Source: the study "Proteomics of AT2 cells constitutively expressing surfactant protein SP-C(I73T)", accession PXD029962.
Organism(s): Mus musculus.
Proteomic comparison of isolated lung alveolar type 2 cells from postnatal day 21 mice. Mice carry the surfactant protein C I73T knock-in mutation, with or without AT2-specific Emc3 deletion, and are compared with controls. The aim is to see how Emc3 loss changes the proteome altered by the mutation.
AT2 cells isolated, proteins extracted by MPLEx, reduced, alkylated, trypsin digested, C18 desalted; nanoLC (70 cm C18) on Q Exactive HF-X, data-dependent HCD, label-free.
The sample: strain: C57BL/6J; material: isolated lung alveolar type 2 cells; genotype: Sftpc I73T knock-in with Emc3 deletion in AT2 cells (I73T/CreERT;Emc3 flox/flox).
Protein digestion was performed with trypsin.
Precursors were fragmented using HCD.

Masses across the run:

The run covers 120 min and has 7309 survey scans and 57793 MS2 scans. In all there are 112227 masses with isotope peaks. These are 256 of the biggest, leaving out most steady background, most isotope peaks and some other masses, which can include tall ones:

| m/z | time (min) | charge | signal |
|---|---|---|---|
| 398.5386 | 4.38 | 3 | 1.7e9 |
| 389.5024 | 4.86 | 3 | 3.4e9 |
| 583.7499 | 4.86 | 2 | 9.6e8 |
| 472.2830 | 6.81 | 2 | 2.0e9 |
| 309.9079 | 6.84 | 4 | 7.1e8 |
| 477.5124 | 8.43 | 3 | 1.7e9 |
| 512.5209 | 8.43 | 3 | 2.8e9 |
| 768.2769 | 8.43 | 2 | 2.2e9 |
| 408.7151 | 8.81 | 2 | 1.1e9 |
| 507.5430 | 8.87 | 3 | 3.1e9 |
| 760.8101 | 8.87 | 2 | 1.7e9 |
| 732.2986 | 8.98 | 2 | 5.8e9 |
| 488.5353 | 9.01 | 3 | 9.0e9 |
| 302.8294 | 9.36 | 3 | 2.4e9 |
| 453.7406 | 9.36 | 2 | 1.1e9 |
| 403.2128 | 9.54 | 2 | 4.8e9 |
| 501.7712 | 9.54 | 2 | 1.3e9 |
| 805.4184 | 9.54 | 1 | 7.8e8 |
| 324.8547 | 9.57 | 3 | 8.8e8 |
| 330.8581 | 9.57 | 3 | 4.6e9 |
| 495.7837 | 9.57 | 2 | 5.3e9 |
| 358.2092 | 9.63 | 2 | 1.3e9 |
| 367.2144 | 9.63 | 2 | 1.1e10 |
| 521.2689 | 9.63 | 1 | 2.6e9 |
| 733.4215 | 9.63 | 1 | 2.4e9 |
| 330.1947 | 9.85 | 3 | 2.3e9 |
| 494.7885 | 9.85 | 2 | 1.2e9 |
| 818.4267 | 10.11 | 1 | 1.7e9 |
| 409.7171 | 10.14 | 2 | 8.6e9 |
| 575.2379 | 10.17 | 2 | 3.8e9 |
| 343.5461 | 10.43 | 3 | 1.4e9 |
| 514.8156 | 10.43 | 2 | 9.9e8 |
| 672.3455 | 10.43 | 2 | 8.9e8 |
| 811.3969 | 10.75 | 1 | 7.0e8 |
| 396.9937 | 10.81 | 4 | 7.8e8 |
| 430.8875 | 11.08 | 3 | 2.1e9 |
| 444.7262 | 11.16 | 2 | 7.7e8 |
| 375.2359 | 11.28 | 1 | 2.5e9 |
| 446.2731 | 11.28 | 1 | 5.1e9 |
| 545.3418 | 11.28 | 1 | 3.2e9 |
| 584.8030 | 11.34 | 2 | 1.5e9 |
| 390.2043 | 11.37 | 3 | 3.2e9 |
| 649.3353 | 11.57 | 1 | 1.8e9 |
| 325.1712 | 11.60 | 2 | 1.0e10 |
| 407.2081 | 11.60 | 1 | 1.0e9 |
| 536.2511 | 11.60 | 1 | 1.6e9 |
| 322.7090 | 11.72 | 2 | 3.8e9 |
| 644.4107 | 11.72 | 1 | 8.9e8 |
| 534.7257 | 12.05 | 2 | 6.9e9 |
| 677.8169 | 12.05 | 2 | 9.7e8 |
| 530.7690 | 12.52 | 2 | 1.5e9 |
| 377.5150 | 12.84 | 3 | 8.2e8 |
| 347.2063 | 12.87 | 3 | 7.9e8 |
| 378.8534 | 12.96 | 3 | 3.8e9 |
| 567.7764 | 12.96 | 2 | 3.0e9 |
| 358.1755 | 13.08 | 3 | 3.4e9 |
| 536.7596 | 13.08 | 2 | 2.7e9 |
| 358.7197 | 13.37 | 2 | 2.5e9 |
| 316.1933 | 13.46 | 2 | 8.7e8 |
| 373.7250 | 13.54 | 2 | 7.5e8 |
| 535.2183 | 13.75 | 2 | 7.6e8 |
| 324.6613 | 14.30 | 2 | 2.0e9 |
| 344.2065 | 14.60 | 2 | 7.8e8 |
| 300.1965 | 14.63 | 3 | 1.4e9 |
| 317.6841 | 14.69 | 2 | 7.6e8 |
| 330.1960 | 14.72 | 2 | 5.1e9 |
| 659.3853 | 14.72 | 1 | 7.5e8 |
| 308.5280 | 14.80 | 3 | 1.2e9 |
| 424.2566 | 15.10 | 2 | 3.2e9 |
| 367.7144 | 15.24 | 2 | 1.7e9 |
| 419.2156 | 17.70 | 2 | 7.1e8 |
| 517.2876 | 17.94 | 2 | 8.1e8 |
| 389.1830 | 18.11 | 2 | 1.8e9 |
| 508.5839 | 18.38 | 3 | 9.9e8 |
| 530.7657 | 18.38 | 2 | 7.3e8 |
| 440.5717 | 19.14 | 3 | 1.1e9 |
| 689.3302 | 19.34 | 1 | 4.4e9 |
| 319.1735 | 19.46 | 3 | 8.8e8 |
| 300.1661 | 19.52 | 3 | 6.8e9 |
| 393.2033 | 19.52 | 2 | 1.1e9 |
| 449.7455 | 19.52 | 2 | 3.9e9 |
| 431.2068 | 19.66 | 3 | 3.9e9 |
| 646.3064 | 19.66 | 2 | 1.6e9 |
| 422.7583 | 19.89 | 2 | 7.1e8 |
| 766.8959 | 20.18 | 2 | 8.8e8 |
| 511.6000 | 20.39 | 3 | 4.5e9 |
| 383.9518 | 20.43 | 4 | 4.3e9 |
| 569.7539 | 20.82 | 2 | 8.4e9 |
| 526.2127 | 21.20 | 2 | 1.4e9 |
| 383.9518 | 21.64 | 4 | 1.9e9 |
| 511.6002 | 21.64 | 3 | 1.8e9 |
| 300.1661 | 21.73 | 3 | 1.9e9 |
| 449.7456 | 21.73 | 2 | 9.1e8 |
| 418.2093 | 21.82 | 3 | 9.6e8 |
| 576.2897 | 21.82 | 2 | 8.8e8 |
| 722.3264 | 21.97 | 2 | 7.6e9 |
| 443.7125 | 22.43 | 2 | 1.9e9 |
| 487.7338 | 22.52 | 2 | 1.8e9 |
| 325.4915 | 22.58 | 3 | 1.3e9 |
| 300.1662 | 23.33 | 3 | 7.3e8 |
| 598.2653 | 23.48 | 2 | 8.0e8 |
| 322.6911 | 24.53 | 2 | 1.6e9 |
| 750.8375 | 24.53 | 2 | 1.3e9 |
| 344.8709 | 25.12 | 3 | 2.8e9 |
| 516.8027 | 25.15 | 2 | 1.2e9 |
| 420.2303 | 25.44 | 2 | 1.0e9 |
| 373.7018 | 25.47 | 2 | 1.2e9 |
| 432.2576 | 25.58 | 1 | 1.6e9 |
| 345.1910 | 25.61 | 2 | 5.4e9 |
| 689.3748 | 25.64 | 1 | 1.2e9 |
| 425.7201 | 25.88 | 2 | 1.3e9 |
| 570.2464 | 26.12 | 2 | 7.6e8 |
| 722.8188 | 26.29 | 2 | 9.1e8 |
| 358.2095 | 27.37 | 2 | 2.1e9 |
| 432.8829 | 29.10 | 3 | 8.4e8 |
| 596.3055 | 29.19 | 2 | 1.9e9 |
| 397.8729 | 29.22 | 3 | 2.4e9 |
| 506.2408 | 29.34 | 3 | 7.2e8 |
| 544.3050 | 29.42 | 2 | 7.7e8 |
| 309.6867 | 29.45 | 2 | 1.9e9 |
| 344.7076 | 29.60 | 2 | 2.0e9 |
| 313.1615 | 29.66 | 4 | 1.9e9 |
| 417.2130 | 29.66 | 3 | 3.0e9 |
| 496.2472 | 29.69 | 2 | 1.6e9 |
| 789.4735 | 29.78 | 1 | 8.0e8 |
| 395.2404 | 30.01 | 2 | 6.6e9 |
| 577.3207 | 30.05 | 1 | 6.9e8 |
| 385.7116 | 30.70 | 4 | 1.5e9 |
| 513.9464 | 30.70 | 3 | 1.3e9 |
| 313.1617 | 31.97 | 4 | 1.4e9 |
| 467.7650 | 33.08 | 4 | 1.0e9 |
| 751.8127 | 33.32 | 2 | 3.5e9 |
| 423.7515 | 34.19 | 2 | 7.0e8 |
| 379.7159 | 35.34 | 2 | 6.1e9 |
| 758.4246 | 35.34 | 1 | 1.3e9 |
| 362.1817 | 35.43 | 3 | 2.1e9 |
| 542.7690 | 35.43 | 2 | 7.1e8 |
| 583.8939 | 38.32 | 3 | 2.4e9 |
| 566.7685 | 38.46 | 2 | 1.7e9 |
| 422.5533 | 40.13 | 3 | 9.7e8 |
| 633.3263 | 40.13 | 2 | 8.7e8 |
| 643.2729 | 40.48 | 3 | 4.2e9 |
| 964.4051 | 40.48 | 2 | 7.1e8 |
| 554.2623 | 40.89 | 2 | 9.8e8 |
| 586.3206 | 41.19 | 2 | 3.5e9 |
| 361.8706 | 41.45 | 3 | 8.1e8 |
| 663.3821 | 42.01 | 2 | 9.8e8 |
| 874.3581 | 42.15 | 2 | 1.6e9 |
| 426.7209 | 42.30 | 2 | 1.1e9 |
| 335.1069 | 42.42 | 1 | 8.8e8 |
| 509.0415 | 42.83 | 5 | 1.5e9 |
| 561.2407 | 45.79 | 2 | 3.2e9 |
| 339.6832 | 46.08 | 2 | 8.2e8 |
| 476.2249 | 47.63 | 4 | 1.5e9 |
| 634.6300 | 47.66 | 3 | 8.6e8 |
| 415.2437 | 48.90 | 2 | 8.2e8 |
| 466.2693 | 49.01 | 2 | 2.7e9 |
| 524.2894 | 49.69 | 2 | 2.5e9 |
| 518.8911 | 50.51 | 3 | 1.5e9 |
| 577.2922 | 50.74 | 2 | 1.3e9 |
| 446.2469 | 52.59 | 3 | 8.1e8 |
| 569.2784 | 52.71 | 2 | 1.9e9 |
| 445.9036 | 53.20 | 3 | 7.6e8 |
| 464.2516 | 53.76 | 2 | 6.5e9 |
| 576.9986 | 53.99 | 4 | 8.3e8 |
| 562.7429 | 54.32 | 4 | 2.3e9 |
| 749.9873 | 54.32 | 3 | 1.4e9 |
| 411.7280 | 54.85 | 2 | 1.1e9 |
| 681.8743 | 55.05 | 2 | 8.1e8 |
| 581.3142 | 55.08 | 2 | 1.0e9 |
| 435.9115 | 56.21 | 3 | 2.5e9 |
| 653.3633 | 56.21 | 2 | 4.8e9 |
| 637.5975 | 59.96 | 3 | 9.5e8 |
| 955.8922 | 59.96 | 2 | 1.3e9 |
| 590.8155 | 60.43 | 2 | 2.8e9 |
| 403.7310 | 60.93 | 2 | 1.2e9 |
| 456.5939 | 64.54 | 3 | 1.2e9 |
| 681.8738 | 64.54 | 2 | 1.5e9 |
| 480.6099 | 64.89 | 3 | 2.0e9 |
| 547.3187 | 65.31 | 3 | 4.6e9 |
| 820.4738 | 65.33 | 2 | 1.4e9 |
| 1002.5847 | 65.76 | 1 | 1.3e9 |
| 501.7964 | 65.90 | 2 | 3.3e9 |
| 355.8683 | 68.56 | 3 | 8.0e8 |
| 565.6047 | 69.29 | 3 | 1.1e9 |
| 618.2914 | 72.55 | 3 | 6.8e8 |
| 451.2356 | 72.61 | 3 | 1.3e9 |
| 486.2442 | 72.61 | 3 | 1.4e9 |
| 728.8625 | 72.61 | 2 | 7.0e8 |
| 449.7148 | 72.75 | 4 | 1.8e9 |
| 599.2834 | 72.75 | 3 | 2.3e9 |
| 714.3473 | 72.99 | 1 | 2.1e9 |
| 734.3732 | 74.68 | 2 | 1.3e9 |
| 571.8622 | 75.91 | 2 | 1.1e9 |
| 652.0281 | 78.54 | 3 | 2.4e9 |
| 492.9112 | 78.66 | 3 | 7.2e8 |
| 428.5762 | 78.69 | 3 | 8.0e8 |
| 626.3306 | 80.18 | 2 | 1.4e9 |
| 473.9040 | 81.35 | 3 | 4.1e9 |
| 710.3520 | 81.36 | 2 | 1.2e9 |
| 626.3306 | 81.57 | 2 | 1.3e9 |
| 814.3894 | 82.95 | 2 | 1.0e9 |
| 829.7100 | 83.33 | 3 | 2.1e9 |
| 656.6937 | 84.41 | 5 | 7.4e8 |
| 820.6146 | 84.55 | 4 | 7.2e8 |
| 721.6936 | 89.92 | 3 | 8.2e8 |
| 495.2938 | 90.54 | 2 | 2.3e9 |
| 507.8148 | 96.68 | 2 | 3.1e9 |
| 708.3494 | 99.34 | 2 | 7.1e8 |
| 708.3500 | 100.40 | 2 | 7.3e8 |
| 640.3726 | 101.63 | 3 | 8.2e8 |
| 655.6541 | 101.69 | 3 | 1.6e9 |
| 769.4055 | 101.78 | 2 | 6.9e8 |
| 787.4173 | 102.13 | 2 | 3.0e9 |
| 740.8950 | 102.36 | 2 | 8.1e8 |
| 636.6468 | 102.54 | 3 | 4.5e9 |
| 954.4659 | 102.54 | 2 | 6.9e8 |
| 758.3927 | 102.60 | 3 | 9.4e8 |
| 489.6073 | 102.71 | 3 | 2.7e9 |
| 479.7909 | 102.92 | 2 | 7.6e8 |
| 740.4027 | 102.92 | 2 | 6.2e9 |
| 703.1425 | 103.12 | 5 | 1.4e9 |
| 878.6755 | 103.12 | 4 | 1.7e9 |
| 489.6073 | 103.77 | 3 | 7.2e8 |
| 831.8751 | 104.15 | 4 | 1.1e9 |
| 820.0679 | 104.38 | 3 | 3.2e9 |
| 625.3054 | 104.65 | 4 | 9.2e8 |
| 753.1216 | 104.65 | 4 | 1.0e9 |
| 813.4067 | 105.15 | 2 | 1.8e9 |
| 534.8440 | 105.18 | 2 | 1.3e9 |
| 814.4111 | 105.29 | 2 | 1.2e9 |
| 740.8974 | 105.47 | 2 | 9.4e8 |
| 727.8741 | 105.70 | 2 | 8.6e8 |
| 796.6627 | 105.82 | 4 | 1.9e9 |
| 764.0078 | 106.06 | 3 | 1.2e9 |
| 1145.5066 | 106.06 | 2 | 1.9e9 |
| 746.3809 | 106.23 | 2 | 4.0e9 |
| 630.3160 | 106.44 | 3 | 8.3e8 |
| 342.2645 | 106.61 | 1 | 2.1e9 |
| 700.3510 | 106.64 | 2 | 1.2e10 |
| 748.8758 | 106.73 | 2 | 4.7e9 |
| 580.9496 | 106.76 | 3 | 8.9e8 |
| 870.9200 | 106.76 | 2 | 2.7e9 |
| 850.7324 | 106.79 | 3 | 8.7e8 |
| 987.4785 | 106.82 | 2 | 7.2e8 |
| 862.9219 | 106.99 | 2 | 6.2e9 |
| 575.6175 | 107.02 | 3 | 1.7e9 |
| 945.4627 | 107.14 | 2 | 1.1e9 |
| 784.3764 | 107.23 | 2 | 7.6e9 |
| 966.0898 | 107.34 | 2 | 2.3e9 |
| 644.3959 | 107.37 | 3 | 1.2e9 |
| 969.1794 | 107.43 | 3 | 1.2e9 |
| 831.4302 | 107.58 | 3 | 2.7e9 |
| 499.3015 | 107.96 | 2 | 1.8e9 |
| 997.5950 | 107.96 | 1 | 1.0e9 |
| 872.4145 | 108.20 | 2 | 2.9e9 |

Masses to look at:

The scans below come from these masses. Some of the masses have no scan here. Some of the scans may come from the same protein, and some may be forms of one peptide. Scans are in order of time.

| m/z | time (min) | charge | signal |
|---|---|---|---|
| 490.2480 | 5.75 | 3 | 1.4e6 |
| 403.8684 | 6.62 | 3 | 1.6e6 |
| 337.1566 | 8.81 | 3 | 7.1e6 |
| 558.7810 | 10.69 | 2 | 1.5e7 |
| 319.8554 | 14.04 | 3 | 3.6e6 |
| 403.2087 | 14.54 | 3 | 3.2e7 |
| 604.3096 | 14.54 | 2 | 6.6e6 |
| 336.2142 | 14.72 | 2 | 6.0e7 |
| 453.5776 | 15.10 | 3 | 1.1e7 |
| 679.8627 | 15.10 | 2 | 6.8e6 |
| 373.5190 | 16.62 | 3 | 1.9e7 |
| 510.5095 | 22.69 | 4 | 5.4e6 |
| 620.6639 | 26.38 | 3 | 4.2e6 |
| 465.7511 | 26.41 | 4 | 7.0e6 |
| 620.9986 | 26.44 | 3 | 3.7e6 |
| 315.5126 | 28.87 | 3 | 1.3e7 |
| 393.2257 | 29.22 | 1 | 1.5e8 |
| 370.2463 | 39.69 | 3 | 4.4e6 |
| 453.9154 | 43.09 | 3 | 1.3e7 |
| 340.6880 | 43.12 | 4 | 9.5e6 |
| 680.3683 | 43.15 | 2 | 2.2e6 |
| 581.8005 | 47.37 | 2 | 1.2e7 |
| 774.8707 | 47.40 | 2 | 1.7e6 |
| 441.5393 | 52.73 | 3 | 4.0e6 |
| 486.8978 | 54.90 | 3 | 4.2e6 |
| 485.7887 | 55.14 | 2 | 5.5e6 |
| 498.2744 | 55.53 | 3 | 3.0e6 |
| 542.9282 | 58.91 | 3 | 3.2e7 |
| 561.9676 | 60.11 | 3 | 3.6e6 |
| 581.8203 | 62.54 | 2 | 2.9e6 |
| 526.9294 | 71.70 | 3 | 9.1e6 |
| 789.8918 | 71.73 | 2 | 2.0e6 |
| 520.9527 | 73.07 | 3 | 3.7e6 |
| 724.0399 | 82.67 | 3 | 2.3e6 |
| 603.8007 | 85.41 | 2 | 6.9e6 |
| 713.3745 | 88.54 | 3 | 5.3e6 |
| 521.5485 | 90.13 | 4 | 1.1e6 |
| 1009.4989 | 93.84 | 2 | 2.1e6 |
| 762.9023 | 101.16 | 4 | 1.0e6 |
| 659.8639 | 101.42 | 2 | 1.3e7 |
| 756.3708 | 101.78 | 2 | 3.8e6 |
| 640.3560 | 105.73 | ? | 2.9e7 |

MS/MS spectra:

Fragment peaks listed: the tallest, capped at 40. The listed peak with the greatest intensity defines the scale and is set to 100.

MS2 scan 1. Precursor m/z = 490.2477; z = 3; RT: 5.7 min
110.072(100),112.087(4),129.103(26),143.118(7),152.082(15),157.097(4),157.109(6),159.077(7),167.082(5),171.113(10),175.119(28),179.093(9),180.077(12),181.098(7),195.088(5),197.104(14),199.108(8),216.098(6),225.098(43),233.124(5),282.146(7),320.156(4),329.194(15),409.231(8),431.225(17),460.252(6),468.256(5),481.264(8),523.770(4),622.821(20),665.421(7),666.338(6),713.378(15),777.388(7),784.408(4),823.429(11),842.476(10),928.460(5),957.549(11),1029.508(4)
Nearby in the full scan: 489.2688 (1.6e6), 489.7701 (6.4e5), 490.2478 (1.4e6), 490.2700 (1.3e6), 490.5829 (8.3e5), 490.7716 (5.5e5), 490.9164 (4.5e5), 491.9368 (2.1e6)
What each peak is: 175.12 (y1), 329.19 (y3), 523.77 (y10(2+)), 622.82 (y12(2+)), 666.34 (y13(2+)), 225.10 (b2), 157.11 (y1-H2O), 784.41 (y7-NH3), 928.46 (y9-NH3), 1029.51 (y10-NH3), 197.10 (a2), 159.08 (int. TG), 171.11 (int. PT-CO), 181.10 (int. PT-H2O), 199.11 (int. PT), 216.10 (int. SQ), 110.07 (imm H), 112.09 (imm R-NH3)
Potential peptides:
* HSPTTGSSQTRPGR (very likely, 90%)

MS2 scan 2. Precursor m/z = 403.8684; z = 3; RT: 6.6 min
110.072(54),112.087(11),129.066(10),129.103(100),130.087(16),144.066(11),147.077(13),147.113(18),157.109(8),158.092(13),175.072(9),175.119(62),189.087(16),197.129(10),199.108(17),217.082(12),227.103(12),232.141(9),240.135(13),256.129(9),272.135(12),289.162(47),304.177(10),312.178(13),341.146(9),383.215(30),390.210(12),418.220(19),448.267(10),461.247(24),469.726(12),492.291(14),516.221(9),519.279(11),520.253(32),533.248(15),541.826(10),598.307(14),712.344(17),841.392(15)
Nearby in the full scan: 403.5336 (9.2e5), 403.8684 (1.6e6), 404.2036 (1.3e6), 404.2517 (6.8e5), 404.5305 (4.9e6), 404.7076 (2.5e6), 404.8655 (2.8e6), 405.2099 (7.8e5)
What each peak is: 147.11 (y1), 519.28 (y4), 304.18 (b2), 418.22 (b3), 533.25 (b4), 129.10 (y1-H2O), 130.09 (y1-NH3), 516.22 (b4-NH3), 112.09 (imm R-NH3)
Potential peptides:
* RFNDGTDEKK (very likely, 90%)
Another precursor seems to contribute: SSVPENHAQSR (3+, m/z 404.53): 175.07 (b2), 175.12 (y1), 390.21 (y3), 461.25 (y4), 598.31 (y5), 841.39 (y7)

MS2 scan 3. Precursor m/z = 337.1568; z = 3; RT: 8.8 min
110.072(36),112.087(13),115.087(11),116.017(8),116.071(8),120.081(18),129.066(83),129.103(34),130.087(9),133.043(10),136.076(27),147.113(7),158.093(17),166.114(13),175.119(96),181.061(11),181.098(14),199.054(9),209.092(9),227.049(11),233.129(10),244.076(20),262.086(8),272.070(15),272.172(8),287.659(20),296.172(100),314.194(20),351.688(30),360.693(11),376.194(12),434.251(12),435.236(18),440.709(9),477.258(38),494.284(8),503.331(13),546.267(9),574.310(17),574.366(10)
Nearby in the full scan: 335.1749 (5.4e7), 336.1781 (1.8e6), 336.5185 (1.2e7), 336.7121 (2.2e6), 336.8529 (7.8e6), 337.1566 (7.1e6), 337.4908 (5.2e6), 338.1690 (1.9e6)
What each peak is: 175.12 (y1), 166.11 (y2(2+)), 494.28 (y3), 296.17 (y4(2+)), 360.69 (y5(2+)), 440.71 (y6(2+)), 158.09 (y1-NH3), 314.19 (y2-NH3), 477.26 (y3-NH3), 574.31 (y4-NH3), 287.66 (y4-NH3(2+)), 351.69 (y5-H2O(2+)), 272.07 (b2-H2O), 262.09 (a2), 546.27 (int. EPYR), 112.09 (imm R-NH3), 133.04 (imm C(cam)), 136.08 (imm Y)
Potential peptides:
* EC(cam)EPYRR (near certain, 99%)

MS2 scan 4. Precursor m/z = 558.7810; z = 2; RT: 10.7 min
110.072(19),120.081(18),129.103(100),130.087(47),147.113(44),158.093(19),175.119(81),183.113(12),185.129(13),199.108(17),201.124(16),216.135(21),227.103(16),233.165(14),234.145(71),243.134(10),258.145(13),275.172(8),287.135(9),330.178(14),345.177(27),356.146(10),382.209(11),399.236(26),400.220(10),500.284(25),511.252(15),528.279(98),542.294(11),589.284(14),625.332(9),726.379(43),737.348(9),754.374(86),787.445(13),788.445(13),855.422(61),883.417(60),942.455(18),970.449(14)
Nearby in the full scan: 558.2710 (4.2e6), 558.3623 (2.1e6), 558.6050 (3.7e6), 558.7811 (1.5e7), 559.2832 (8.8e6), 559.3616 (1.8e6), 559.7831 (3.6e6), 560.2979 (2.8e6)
What each peak is: 147.11 (y1), 234.15 (y2), 589.28 (y5), 399.24 (b3), 528.28 (b4), 625.33 (b5), 754.37 (b6), 883.42 (b7), 970.45 (b8), 129.10 (y1-H2O), 130.09 (y1-NH3), 216.14 (y2-H2O), 345.18 (y3-H2O), 382.21 (b3-NH3), 511.25 (b4-NH3), 737.35 (b6-NH3), 500.28 (a4), 726.38 (a6), 855.42 (a7), 942.46 (a8), 199.11 (int. EP-CO), 227.10 (int. EP), 243.13 (int. LE), 356.15 (int. EEP)
Potential peptides:
* RLEEPEESK (near certain, 99%)

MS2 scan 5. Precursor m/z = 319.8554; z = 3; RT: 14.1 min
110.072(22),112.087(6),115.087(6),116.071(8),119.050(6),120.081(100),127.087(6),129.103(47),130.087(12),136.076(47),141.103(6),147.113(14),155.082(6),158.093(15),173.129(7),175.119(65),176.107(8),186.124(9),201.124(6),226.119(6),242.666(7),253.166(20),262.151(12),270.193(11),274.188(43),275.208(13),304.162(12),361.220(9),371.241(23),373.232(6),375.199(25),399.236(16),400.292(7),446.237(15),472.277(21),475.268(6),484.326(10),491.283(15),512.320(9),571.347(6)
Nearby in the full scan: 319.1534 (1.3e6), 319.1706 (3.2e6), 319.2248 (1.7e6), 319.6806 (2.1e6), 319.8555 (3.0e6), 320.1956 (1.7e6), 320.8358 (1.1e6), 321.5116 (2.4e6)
What each peak is: 175.12 (y1), 304.16 (y2), 375.20 (y3), 446.24 (y4), 270.19 (b2), 399.24 (b3), 512.32 (b4), 158.09 (y1-NH3), 253.17 (b2-NH3), 127.09 (b2-NH3(2+)), 371.24 (a3), 484.33 (a4), 112.09 (imm R-NH3)
Potential peptides:
* LREIAAER (near certain, 99%)

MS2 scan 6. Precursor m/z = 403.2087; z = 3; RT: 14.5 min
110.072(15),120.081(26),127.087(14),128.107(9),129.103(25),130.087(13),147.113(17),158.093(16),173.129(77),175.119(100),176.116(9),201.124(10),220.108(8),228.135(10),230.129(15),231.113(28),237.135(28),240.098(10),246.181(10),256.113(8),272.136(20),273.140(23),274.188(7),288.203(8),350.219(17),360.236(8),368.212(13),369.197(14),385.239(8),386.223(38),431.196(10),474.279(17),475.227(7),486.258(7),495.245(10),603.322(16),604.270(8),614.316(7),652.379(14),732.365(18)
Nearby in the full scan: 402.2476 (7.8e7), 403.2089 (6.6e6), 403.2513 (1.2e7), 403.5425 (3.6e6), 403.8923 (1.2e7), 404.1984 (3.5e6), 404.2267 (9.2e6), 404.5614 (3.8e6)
What each peak is: 147.11 (y1), 360.24 (y3), 474.28 (y4), 603.32 (y5), 732.37 (y6), 201.12 (b2), 129.10 (y1-H2O), 130.09 (y1-NH3), 495.25 (y8-H2O(2+)), 173.13 (a2), 120.08 (imm F)
Potential peptides:
* TVQFEENGRK (near certain, 99%)

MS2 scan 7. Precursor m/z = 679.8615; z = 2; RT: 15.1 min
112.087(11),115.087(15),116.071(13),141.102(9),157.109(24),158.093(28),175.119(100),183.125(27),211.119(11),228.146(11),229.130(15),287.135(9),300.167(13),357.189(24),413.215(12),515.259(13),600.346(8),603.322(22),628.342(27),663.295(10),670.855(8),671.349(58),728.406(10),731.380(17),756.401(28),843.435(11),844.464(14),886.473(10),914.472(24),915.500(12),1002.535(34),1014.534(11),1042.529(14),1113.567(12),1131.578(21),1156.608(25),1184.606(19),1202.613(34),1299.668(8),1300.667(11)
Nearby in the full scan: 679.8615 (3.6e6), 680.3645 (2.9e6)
What each peak is: 175.12 (y1), 603.32 (y6), 731.38 (y7), 844.46 (y8), 915.50 (y9), 1002.54 (y10), 1131.58 (y11), 1202.61 (y12), 228.15 (b2), 357.19 (b3), 515.26 (b5), 628.34 (b6), 756.40 (b7), 843.44 (b8), 914.47 (b9), 1042.53 (b10), 1113.57 (b11), 1184.61 (b12), 157.11 (y1-H2O), 158.09 (y1-NH3), 229.13 (y2-NH3), 300.17 (y3-NH3), 211.12 (b2-NH3), 413.22 (b8-H2O(2+)), 600.35 (a6), 728.41 (a7), 886.47 (a9), 1014.53 (a10), 1156.61 (a12), 670.86 (p-H2O(2+)), 671.35 (p-NH3(2+)), 287.14 (int. QSA), 112.09 (imm R-NH3)
Potential peptides:
* RAESALQSAQAAR (near certain, 99%)

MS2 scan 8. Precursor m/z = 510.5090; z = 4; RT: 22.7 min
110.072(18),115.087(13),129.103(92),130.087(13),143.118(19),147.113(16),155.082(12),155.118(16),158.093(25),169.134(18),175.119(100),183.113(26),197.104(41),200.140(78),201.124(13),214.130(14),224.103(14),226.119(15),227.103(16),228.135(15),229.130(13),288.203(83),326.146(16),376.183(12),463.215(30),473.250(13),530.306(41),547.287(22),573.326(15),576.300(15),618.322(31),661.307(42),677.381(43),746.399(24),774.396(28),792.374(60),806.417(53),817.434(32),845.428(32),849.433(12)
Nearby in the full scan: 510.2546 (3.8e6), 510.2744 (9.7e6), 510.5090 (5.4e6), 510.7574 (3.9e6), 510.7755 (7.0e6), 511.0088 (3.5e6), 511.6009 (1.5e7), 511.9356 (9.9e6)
What each peak is: 175.12 (y1), 288.20 (y2), 547.29 (y5), 618.32 (y6), 158.09 (y1-NH3), 792.37 (b8-NH3)
Potential peptides:
* DGPVKPQSPEEEKAGSDLR (toss-up, 60%)
* none of these (toss-up, 40%)

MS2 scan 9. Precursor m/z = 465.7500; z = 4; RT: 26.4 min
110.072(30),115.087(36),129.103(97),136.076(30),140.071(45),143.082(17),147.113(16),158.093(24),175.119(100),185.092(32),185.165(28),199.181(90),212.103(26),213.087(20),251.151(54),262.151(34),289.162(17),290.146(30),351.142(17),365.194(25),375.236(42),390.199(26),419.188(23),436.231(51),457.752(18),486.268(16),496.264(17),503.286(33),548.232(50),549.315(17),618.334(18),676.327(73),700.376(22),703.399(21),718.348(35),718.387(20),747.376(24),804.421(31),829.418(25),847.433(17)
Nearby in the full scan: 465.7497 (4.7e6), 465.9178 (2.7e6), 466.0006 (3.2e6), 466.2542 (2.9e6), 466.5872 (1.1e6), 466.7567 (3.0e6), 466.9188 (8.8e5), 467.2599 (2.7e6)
What each peak is: 175.12 (y1), 290.15 (y2), 419.19 (y3), 548.23 (y4), 676.33 (y5), 804.42 (y6), 158.09 (y1-NH3), 199.18 (a2)
Potential peptides:
* LIQTEQETLKKEEDR (very likely, 90%)
Another precursor seems to contribute: LHNAIEGGTQLSR (3+, m/z 465.92): 251.15 (b2), 262.15 (y2), 365.19 (b3), 375.24 (y3), 436.23 (b4), 549.32 (b5), 718.39 (y7), 847.43 (y8)

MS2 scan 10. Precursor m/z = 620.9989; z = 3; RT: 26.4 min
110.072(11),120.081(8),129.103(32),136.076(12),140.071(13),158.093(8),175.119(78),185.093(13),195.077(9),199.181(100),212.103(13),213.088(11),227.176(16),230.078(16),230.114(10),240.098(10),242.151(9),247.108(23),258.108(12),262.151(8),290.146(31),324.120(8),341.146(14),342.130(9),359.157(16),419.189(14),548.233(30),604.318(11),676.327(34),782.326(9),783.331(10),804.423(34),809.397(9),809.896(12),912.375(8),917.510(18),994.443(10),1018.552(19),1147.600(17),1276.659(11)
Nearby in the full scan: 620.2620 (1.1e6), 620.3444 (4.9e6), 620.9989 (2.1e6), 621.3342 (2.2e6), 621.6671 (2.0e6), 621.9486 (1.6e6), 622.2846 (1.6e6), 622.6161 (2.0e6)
What each peak is: 175.12 (y1), 290.15 (y2), 419.19 (y3), 548.23 (y4), 676.33 (y5), 804.42 (y6), 917.51 (y7), 1018.55 (y8), 1147.60 (y9), 227.18 (b2), 158.09 (y1-NH3), 199.18 (a2), 212.10 (int. QT-H2O), 230.11 (int. QT), 240.10 (int. EQ-H2O), 242.15 (int. IQ), 258.11 (int. EQ), 341.15 (int. QTE-H2O), 359.16 (int. QTE)
Potential peptides:
* LIQTEQETLKKEEDR picked at isotope +1 (near certain, 99%)

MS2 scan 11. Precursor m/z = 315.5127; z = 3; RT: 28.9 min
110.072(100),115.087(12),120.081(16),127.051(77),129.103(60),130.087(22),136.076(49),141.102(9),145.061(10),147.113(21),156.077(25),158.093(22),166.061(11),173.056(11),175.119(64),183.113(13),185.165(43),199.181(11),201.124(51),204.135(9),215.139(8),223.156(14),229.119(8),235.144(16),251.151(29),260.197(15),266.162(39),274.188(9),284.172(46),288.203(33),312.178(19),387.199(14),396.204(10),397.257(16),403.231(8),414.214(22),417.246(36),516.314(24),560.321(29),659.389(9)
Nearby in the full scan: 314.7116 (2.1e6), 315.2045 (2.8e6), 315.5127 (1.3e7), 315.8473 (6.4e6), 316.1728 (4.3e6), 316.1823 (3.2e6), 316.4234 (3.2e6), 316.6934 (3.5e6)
What each peak is: 147.11 (y1), 284.17 (y2), 397.26 (y3), 560.32 (y4), 659.39 (y5), 173.06 (b2), 129.10 (y1-H2O), 130.09 (y1-NH3), 266.16 (y2-H2O), 145.06 (a2), 414.21 (int. YIH), 110.07 (imm H), 136.08 (imm Y)
Potential peptides:
* GDIVYIHK (near certain, 99%)

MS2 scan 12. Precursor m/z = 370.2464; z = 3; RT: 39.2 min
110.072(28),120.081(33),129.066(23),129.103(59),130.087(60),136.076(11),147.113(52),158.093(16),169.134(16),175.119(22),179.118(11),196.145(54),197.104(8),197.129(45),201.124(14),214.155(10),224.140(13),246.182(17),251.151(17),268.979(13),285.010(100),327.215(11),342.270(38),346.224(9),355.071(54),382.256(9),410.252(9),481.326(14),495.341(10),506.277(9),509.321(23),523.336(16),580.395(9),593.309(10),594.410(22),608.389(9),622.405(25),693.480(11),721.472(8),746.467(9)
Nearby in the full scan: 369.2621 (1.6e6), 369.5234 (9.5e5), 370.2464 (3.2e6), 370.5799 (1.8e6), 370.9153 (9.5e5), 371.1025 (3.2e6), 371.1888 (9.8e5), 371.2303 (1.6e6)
What each peak is: 147.11 (y1), 246.18 (y2), 129.10 (y1-H2O), 130.09 (y1-NH3), 224.14 (b2-H2O), 746.47 (b7-H2O), 214.16 (a2)
Potential peptides:
* QIIGRPVVVK (long shot, 25%)
* QIIK(cam)LLPAR (long shot, 25%)
* none of these (toss-up, 50%)

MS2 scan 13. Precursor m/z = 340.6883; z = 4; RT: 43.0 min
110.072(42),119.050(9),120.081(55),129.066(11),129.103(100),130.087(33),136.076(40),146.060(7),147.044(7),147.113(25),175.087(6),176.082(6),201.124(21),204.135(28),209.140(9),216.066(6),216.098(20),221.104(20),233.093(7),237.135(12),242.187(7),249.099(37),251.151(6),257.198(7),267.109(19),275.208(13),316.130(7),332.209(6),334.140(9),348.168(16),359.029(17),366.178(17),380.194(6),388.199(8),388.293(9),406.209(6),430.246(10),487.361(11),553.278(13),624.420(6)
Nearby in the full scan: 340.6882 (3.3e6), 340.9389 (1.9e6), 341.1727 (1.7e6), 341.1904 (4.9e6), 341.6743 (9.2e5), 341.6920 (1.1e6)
What each peak is: 147.11 (y1), 275.21 (y2), 388.29 (y3), 487.36 (y4), 624.42 (y5), 216.10 (b2), 129.10 (y1-H2O), 130.09 (y1-NH3), 257.20 (y2-H2O), 348.17 (int. EHV-H2O), 366.18 (int. EHV), 380.19 (int. IEH), 110.07 (imm H), 136.08 (imm Y)
Potential peptides:
* TNYDIEHVIKK (near certain, 99%)

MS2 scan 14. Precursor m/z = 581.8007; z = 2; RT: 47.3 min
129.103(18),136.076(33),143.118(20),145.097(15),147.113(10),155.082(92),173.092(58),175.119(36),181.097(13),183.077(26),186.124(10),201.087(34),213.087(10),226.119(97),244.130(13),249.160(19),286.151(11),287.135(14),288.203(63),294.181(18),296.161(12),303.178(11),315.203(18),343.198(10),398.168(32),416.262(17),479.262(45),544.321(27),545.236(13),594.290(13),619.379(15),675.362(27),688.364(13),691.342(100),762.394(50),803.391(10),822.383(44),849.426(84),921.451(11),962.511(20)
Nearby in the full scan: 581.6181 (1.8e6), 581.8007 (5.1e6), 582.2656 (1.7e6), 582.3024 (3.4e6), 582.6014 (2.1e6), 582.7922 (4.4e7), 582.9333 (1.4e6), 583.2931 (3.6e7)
What each peak is: 175.12 (y1), 303.18 (y2), 416.26 (y3), 544.32 (y4), 675.36 (y5), 762.39 (y6), 849.43 (y7), 962.51 (y8), 201.09 (b2), 286.15 (y2-NH3), 183.08 (b2-H2O), 296.16 (b3-H2O), 173.09 (a2)
Potential peptides:
* EALSSMQLQR (near certain, 99%)

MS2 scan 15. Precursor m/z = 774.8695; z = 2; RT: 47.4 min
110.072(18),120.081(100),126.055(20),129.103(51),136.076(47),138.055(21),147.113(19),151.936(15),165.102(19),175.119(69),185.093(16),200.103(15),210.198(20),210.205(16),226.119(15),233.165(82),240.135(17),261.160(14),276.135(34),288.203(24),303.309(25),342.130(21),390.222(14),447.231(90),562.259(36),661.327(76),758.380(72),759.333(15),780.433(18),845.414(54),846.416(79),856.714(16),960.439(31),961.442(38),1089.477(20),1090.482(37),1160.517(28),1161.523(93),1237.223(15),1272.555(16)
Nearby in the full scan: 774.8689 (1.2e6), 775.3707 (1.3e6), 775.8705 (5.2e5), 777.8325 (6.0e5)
What each peak is: 175.12 (y1), 447.23 (y4), 562.26 (y5), 661.33 (y6), 758.38 (y7), 845.41 (y8), 960.44 (y9), 1089.48 (y10), 1160.52 (y11), 261.16 (b2), 233.17 (a2), 185.09 (int. SP), 200.10 (int. QA), 276.14 (int. FQ), 120.08 (imm F)
Potential peptides:
* LFQAEDSPVDSQGR (near certain, 99%)

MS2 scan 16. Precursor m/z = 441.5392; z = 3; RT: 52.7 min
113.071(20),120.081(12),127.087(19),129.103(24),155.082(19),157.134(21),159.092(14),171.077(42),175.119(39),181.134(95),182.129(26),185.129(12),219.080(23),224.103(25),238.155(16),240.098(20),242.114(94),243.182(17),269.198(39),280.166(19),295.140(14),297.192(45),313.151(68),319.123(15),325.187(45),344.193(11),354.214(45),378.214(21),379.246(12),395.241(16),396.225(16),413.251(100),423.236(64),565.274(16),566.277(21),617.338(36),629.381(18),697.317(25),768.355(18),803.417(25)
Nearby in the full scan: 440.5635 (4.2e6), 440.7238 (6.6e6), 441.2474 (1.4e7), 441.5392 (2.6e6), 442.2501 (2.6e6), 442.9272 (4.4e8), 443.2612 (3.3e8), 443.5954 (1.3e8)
What each peak is: 175.12 (y1), 617.34 (y5), 803.42 (y6), 219.08 (a2), 159.09 (imm W)
Potential peptides:
* DMIC(cam)WGEQKR (very likely, 90%)

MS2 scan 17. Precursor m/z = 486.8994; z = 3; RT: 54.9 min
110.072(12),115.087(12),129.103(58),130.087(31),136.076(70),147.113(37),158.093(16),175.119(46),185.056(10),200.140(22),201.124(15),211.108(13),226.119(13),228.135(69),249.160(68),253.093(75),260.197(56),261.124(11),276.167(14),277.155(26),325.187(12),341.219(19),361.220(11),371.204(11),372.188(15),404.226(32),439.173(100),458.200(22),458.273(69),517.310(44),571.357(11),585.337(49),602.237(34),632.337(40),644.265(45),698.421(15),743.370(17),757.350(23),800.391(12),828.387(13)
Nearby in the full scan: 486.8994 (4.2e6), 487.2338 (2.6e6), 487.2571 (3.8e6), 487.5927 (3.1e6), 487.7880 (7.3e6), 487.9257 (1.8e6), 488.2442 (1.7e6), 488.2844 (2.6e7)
What each peak is: 175.12 (y1), 276.17 (y2), 404.23 (y3), 517.31 (y4), 632.34 (y5), 253.09 (b2), 439.17 (b3), 602.24 (b4), 158.09 (y1-NH3), 743.37 (y6-NH3), 372.19 (y6-NH3(2+)), 226.12 (int. PQ), 261.12 (int. YP), 110.07 (imm H), 136.08 (imm Y)
Potential peptides:
* DHWYPQDLQTR (near certain, 99%)

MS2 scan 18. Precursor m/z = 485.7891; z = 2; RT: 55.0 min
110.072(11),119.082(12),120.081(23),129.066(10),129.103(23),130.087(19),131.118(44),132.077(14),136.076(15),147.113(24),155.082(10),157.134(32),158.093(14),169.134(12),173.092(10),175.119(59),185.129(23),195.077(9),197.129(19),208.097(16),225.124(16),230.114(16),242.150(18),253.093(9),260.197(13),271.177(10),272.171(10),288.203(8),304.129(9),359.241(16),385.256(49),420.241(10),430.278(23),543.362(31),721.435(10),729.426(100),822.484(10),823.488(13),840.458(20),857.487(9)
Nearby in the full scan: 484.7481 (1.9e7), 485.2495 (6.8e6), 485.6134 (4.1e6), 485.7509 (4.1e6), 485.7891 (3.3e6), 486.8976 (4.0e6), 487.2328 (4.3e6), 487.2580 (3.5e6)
What each peak is: 175.12 (y1), 288.20 (y2), 359.24 (y3), 430.28 (y4), 543.36 (y5), 729.43 (y7), 857.49 (y8), 242.15 (b2), 158.09 (y1-NH3), 840.46 (y8-NH3), 420.24 (y8-H2O(2+)), 225.12 (b2-NH3), 271.18 (a3), 157.13 (int. LA-CO), 185.13 (int. LA)
Potential peptides:
* LQGELAALR (near certain, 99%)

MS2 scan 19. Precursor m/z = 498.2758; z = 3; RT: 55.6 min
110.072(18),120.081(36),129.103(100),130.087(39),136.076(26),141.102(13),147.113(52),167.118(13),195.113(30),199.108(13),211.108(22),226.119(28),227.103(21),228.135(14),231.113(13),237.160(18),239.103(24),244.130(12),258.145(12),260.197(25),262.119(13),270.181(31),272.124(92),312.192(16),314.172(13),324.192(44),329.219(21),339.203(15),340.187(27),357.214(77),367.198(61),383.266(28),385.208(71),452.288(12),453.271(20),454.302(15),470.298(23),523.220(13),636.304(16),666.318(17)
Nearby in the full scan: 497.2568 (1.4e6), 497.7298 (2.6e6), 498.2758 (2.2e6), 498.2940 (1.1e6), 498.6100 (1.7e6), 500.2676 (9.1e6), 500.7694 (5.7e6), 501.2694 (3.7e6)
What each peak is: 147.11 (y1), 523.22 (y4), 636.30 (y5), 129.10 (y1-H2O), 130.09 (y1-NH3), 258.15 (y2-H2O)
Potential peptides:
* KITNSLTVLC(cam)SEK (very likely, 90%)

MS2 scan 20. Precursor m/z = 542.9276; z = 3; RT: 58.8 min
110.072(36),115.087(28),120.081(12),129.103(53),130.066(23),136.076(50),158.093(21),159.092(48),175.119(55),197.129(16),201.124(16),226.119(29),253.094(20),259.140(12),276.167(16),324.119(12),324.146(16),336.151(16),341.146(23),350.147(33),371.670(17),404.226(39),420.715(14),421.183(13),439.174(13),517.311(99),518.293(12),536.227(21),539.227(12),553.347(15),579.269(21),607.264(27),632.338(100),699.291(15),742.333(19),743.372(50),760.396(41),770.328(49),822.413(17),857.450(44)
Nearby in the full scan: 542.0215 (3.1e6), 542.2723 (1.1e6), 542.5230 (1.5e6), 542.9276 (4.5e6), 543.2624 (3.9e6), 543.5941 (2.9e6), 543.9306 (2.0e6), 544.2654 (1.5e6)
Against scan 17, this peptide measures about 168.08 Da heavier. Recurring here: that scan's y1, y2, y3, y4 and y5. Moved by the same mass: scan 17's b2 to 421.18 (b4 here), b3 to 607.26 (b5 here), b4 to 770.33 (b6 here).
What each peak is: 175.12 (y1), 276.17 (y2), 404.23 (y3), 517.31 (y4), 632.34 (y5), 760.40 (y6), 857.45 (y7), 421.18 (b4), 607.26 (b5), 770.33 (b6), 158.09 (y1-NH3), 259.14 (y2-NH3), 743.37 (y6-NH3), 420.72 (y7-NH3(2+)), 579.27 (a5), 742.33 (a6), 226.12 (int. PQ), 253.09 (int. DH), 324.15 (int. HW), 341.15 (int. PQD), 350.15 (int. PDH), 439.17 (int. DHW), 536.23 (int. PDHW), 699.29 (int. PDHWY), 110.07 (imm H), 136.08 (imm Y), 159.09 (imm W)
Potential peptides:
* APDHWYPQDLQTR (near certain, 99%)

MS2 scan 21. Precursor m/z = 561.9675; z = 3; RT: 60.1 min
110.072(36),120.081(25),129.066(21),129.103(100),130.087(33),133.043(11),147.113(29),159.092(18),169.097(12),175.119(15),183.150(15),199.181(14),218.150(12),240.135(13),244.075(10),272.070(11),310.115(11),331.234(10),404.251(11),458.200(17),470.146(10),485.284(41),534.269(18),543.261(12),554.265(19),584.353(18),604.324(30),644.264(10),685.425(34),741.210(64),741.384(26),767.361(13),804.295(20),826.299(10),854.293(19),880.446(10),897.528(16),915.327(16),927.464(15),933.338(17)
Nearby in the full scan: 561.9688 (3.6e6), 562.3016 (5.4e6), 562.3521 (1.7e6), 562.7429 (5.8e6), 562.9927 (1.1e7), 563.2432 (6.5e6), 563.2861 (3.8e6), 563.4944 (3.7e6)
What each peak is: 147.11 (y1), 404.25 (y3), 685.43 (y6), 543.26 (b5), 129.10 (y1-H2O), 130.09 (y1-NH3)
Potential peptides:
* AKDMPPLMDPALKEK (very likely, 90%)

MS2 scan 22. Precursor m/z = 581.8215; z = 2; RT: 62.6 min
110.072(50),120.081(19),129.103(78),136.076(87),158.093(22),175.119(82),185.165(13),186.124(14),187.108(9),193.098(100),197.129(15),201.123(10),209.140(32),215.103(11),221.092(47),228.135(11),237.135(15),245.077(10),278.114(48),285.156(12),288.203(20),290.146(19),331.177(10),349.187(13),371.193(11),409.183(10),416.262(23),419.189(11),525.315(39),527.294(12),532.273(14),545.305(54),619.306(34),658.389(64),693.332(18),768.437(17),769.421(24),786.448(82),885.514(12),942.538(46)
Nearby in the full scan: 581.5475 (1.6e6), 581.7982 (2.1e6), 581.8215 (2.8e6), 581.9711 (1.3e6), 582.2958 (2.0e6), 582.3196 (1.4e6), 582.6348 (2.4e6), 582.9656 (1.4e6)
What each peak is: 175.12 (y1), 288.20 (y2), 416.26 (y3), 545.31 (y4), 658.39 (y5), 786.45 (y6), 885.51 (y7), 942.54 (y8), 221.09 (b2), 278.11 (b3), 158.09 (y1-NH3), 527.29 (y4-H2O), 768.44 (y6-H2O), 769.42 (y6-NH3), 193.10 (a2), 228.14 (int. VQ), 285.16 (int. GVQ), 371.19 (int. QIE), 136.08 (imm Y)
Potential peptides:
* GYGVQIEQIR (very likely, 90%)
Another precursor seems to contribute: HVGDLGNVTAGKDGVANVSIEDR (4+, m/z 581.55): 237.14 (b2), 290.15 (y2), 409.18 (b4), 419.19 (y3), 532.27 (y4), 619.31 (y5), 693.33 (b7)

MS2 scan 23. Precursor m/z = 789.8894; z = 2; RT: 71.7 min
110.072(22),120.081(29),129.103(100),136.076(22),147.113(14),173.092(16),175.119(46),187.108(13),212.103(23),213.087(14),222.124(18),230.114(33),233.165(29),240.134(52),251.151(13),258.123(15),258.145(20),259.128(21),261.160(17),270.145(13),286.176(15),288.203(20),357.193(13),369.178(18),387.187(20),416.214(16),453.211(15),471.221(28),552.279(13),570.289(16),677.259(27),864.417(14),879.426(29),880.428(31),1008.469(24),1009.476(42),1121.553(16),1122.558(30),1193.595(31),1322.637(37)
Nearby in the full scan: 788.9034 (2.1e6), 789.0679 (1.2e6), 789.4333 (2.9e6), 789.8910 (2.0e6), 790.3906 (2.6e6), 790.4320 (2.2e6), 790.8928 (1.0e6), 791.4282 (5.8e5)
What each peak is: 175.12 (y1), 288.20 (y2), 879.43 (y7), 1008.47 (y8), 1121.55 (y9), 258.15 (b2), 387.19 (b3), 552.28 (y9-H2O(2+)), 240.13 (b2-H2O), 369.18 (b3-H2O), 880.43 (y7+i)
Potential peptides:
* EKEALETTMEELR (near certain, 99%)

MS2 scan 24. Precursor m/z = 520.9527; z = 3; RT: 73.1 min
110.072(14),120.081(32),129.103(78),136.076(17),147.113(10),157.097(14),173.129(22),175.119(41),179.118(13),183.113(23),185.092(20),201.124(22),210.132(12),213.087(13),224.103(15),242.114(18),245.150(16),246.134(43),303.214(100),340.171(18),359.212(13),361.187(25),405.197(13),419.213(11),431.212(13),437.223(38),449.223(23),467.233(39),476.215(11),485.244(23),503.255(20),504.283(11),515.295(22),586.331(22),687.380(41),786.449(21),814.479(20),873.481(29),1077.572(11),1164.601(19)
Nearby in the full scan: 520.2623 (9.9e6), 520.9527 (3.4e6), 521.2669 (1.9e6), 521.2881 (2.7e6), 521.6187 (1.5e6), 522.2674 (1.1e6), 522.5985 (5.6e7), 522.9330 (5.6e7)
What each peak is: 175.12 (y1), 303.21 (y2), 515.30 (y4), 586.33 (y5), 687.38 (y6), 786.45 (y7), 873.48 (y8), 1077.57 (y10), 1164.60 (y11), 201.12 (b2), 183.11 (b2-H2O), 173.13 (a2), 157.10 (int. PS-CO), 185.09 (int. PS), 213.09 (int. PD), 224.10 (int. PSG-H2O), 242.11 (int. PSG), 476.22 (int. PSGFS), 120.08 (imm F)
Potential peptides:
* LSVPSGFSVTAPDKR (near certain, 99%)

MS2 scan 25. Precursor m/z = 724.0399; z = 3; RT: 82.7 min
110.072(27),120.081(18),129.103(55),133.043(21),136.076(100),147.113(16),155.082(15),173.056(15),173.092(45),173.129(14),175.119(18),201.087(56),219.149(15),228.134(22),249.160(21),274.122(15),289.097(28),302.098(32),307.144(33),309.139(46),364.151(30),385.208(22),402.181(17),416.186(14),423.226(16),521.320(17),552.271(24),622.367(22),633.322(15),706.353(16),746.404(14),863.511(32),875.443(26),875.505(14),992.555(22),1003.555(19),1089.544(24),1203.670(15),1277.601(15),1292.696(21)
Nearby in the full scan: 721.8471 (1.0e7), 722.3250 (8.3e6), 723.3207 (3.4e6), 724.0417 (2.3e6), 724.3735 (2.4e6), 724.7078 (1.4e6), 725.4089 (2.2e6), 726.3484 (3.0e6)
What each peak is: 147.11 (y1), 521.32 (y4), 622.37 (y5), 863.51 (y8), 992.56 (y9), 1292.70 (y12), 201.09 (b2), 364.15 (b3), 129.10 (y1-H2O), 173.09 (a2), 402.18 (int. LC(cam)Q), 120.08 (imm F), 133.04 (imm C(cam)), 136.08 (imm Y)
Potential peptides:
* AEYLC(cam)QIGDKEGALTAFRK (very likely, 90%)

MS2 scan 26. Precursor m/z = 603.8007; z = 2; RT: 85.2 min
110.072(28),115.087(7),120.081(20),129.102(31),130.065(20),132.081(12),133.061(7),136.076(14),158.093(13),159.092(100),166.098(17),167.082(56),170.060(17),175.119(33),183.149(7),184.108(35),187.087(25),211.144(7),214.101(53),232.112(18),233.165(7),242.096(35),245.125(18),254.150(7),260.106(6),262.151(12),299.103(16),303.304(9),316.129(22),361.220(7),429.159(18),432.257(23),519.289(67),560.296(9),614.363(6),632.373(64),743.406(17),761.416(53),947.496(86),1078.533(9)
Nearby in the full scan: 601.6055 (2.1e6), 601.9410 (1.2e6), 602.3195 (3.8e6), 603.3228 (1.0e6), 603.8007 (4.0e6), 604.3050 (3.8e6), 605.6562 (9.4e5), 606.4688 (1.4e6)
What each peak is: 175.12 (y1), 262.15 (y2), 361.22 (y3), 432.26 (y4), 519.29 (y5), 632.37 (y6), 761.42 (y7), 947.50 (y8), 1078.53 (y9), 260.11 (b2), 158.09 (y1-NH3), 245.13 (y2-NH3), 614.36 (y6-H2O), 743.41 (y7-H2O), 242.10 (b2-H2O), 429.16 (b3-NH3), 232.11 (a2), 316.13 (int. WE), 159.09 (imm W)
Potential peptides:
* QMWELSAVSR (near certain, 99%)

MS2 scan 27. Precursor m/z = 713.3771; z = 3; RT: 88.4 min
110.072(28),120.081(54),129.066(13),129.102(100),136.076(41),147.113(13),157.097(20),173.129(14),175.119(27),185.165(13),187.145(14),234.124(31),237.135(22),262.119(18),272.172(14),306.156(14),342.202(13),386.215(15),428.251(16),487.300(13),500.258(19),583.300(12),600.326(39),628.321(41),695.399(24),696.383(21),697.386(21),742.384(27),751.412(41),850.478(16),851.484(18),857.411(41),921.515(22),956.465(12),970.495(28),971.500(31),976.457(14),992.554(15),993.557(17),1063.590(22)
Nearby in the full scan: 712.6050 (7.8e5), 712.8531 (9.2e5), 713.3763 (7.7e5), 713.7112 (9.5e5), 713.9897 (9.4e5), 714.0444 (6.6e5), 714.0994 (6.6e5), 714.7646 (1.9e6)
What each peak is: 175.12 (y1), 272.17 (y2), 487.30 (y4), 751.41 (y6), 850.48 (y7), 921.52 (y8), 992.55 (y9), 1063.59 (y10), 262.12 (b2), 976.46 (b9), 234.12 (a2), 120.08 (imm F), 136.08 (imm Y), 851.48 (y7+i), 993.56 (y9+i)
Potential peptides:
* NFAEKAPSMVAAAVTYSKPR (near certain, 99%)

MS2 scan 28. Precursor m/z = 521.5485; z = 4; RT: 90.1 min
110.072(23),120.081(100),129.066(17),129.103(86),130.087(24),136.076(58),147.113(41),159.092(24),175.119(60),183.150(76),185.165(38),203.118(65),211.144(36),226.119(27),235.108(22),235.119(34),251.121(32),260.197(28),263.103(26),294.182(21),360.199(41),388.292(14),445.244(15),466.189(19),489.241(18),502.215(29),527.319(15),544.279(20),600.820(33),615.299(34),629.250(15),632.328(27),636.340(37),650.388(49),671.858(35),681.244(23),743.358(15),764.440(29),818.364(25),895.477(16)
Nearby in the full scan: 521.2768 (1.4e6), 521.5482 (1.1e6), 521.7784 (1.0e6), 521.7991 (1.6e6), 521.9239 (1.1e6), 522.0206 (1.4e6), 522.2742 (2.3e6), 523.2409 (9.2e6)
What each peak is: 175.12 (y1), 527.32 (b5), 159.09 (imm W)
Potential peptides:
* KIVEGVSQPIWLVSDTRR (toss-up, 60%)
* GIELTLQIQSHMATKATLK (long shot, 10%)
* none of these (long shot, 30%)

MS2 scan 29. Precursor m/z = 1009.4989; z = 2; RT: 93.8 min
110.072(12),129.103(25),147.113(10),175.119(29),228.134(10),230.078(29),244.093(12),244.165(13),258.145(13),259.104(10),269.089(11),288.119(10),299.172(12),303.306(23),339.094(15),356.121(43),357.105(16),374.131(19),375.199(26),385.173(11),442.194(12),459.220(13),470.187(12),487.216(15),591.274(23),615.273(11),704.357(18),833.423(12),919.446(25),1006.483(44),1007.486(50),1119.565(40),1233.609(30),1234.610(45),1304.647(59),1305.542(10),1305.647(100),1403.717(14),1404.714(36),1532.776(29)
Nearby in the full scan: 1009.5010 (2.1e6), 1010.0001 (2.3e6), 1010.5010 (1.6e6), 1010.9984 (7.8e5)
What each peak is: 175.12 (y1), 375.20 (y3), 591.27 (y5), 704.36 (y6), 919.45 (y8), 1006.48 (y9), 1119.57 (y10), 1233.61 (y11), 1304.65 (y12), 1403.72 (y13), 230.08 (b2), 374.13 (b4), 487.22 (b5), 615.27 (b6), 356.12 (b4-H2O), 357.11 (b4-NH3), 470.19 (b5-NH3), 459.22 (a5), 228.13 (int. QV), 258.15 (int. SGI), 259.10 (int. NSG), 288.12 (int. SEA), 299.17 (int. GIQ), 1007.49 (y9+i), 1234.61 (y11+i)
Potential peptides:
* DNSGIQVANLSSQLSEAER (near certain, 99%)

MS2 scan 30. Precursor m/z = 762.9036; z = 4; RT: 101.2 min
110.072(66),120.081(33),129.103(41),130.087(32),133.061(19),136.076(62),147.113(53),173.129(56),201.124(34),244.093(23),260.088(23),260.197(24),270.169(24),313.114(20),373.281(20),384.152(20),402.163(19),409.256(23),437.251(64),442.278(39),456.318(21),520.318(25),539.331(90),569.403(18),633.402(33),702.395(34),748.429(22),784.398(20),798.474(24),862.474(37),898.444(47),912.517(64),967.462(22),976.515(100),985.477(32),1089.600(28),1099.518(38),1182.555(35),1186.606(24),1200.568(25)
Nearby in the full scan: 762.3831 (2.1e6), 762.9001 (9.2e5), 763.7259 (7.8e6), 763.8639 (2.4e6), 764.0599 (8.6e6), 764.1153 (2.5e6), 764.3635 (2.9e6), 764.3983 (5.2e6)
What each peak is: 147.11 (y1), 260.20 (y2), 1186.61 (y10), 244.09 (b2), 402.16 (b4), 129.10 (y1-H2O), 130.09 (y1-NH3), 313.11 (b3-H2O), 384.15 (b4-H2O), 110.07 (imm H), 120.08 (imm F), 136.08 (imm Y)
Potential peptides:
* DQSAVVVQGLPEGVAFKHPEHYDLATLK (toss-up, 60%)
* none of these (toss-up, 40%)

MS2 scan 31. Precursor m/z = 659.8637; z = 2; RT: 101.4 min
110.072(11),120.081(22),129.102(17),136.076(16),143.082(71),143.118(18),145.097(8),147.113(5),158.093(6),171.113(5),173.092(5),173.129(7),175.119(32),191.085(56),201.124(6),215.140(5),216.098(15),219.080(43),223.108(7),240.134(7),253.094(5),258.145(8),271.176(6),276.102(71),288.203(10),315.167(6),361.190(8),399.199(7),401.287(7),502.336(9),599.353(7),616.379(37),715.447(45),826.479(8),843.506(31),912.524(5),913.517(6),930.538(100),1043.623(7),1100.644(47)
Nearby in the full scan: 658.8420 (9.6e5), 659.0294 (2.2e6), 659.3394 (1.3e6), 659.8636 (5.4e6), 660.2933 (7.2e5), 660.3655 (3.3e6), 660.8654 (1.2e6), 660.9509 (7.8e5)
What each peak is: 175.12 (y1), 288.20 (y2), 401.29 (y3), 502.34 (y4), 616.38 (y5), 715.45 (y6), 843.51 (y7), 930.54 (y8), 1043.62 (y9), 1100.64 (y10), 219.08 (b2), 276.10 (b3), 158.09 (y1-NH3), 271.18 (y2-NH3), 599.35 (y5-NH3), 826.48 (y7-NH3), 912.52 (y8-H2O), 913.52 (y8-NH3), 191.09 (a2), 143.12 (int. GL-CO), 171.11 (int. GL), 173.13 (int. LS-CO), 201.12 (int. LS), 215.14 (int. TL), 216.10 (int. SQ), 240.13 (int. GLS-H2O), 258.15 (int. GLS), 315.17 (int. SQV)
Potential peptides:
* SMGLSQVNTLLR (near certain, 99%)

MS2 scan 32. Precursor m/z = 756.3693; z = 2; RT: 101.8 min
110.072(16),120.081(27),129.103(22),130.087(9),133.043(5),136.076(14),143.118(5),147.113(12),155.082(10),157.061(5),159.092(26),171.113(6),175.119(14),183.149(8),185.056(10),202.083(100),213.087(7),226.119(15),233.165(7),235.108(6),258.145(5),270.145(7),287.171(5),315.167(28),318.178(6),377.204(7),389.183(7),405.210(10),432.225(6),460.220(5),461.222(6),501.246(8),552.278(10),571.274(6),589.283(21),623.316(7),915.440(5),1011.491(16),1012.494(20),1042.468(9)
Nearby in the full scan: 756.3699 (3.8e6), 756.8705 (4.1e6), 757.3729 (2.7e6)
What each peak is: 147.11 (y1), 318.18 (y3), 405.21 (y4), 552.28 (y5), 623.32 (y6), 1011.49 (y10), 202.08 (b2), 315.17 (b3), 501.25 (b4), 129.10 (y1-H2O), 130.09 (y1-NH3), 185.06 (b2-NH3), 287.17 (a3), 155.08 (int. PG), 226.12 (int. PGA), 235.11 (int. AY), 389.18 (int. PGAY), 460.22 (int. PGAYA), 120.08 (imm F), 136.08 (imm Y), 159.09 (imm W), 1012.49 (y10+i)
Potential peptides:
* SNLWPGAYAFSNGK (near certain, 99%)

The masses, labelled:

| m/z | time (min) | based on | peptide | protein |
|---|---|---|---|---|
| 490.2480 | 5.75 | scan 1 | HSPTTGSSQTRPGR | Crocc2 |
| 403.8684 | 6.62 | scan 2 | RFNDGTDEKK | Atp5f1a |
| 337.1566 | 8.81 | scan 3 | EC(cam)EPYRR | Tmem30a |
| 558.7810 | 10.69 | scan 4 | RLEEPEESK | Eif3j1 (or a close relative) |
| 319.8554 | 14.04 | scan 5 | LREIAAER | Crocc2 |
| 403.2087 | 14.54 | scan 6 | TVQFEENGRK | Cct3 |
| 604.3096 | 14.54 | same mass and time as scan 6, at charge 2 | TVQFEENGRK | Cct3 |
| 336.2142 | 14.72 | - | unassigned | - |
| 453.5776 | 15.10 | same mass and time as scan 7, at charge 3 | RAESALQSAQAAR | Crocc2 |
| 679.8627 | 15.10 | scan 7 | RAESALQSAQAAR | Crocc2 |
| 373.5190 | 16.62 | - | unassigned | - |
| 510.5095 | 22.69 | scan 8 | DGPVKPQSPEEEKAGSDLR (uncertain) | Slc39a7, if the peptide is right |
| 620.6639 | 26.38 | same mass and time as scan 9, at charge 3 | LIQTEQETLKKEEDR | Crocc2 |
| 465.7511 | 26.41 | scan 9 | LIQTEQETLKKEEDR | Crocc2 |
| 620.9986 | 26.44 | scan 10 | LIQTEQETLKKEEDR picked at isotope +1 | Crocc2 |
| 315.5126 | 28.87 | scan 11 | GDIVYIHK | Sorbs3 |
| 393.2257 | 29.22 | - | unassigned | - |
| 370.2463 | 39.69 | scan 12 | QIIGRPVVVK (only a guess) | - |
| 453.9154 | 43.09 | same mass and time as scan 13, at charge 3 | TNYDIEHVIKK | Anxa6 |
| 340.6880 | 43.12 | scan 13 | TNYDIEHVIKK | Anxa6 |
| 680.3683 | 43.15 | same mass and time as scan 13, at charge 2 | TNYDIEHVIKK | Anxa6 |
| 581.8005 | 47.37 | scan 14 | EALSSMQLQR | Crocc2 |
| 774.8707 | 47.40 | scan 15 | LFQAEDSPVDSQGR | Ipo13 |
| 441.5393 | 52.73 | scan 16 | DMIC(cam)WGEQKR | Pmvk |
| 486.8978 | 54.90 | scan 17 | DHWYPQDLQTR | Gstt3 |
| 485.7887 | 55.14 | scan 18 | LQGELAALR | Crocc2 |
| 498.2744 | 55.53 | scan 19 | KITNSLTVLC(cam)SEK | Eif3j1 (or a close relative) |
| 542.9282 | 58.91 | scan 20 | APDHWYPQDLQTR | Gstt3 |
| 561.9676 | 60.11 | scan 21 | AKDMPPLMDPALKEK | Gstt3 |
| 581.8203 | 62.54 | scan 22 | GYGVQIEQIR | Adam17 |
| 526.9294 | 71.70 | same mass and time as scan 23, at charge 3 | EKEALETTMEELR | Crocc2 |
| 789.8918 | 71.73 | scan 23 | EKEALETTMEELR | Crocc2 |
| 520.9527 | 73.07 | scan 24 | LSVPSGFSVTAPDKR | Slc4a2 |
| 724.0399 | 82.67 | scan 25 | AEYLC(cam)QIGDKEGALTAFRK | Psmd6 |
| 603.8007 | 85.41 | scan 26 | QMWELSAVSR | Anxa6 |
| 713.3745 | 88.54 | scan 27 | NFAEKAPSMVAAAVTYSKPR | Atp5mg |
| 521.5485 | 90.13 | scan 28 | KIVEGVSQPIWLVSDTRR (uncertain) | Pmvk, if the peptide is right |
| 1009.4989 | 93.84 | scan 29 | DNSGIQVANLSSQLSEAER | Crocc2 |
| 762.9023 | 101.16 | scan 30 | DQSAVVVQGLPEGVAFKHPEHYDLATLK (uncertain) | Gtf2i, if the peptide is right |
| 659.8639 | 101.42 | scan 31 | SMGLSQVNTLLR | Crocc2 |
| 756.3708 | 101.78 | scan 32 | SNLWPGAYAFSNGK | Rsph4a |
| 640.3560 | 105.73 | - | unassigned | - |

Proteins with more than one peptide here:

- Scans 1, 5, 7, 9, 10, 14, 18, 23, 29 and 31: 9 peptides of Ciliary rootlet coiled-coil protein 2 (Crocc2, F6XLV1). These scans cover residues 163-174, 509-521, 592-601, 1039-1046, 1348-1361, 1413-1431, 1456-1468, 1559-1567 and 1570-1584 of its 1638 residues.
- Scans 4 and 19: 2 peptides of Eukaryotic translation initiation factor 3 subunit J-A (Eif3j1, Q3UGC7). These scans cover residues 101-109 and 201-213 of its 261 residues. Each could also come from a close relative.
- Scans 13 and 26: 2 peptides of Annexin A6 (Anxa6, P14824). These scans cover residues 341-350 and 570-580 of its 673 residues.
- Scans 17, 20 and 21: 3 peptides of Glutathione S-transferase theta-3 (Gstt3, Q99L20). These scans cover residues 80-92 and 217-231 of its 241 residues.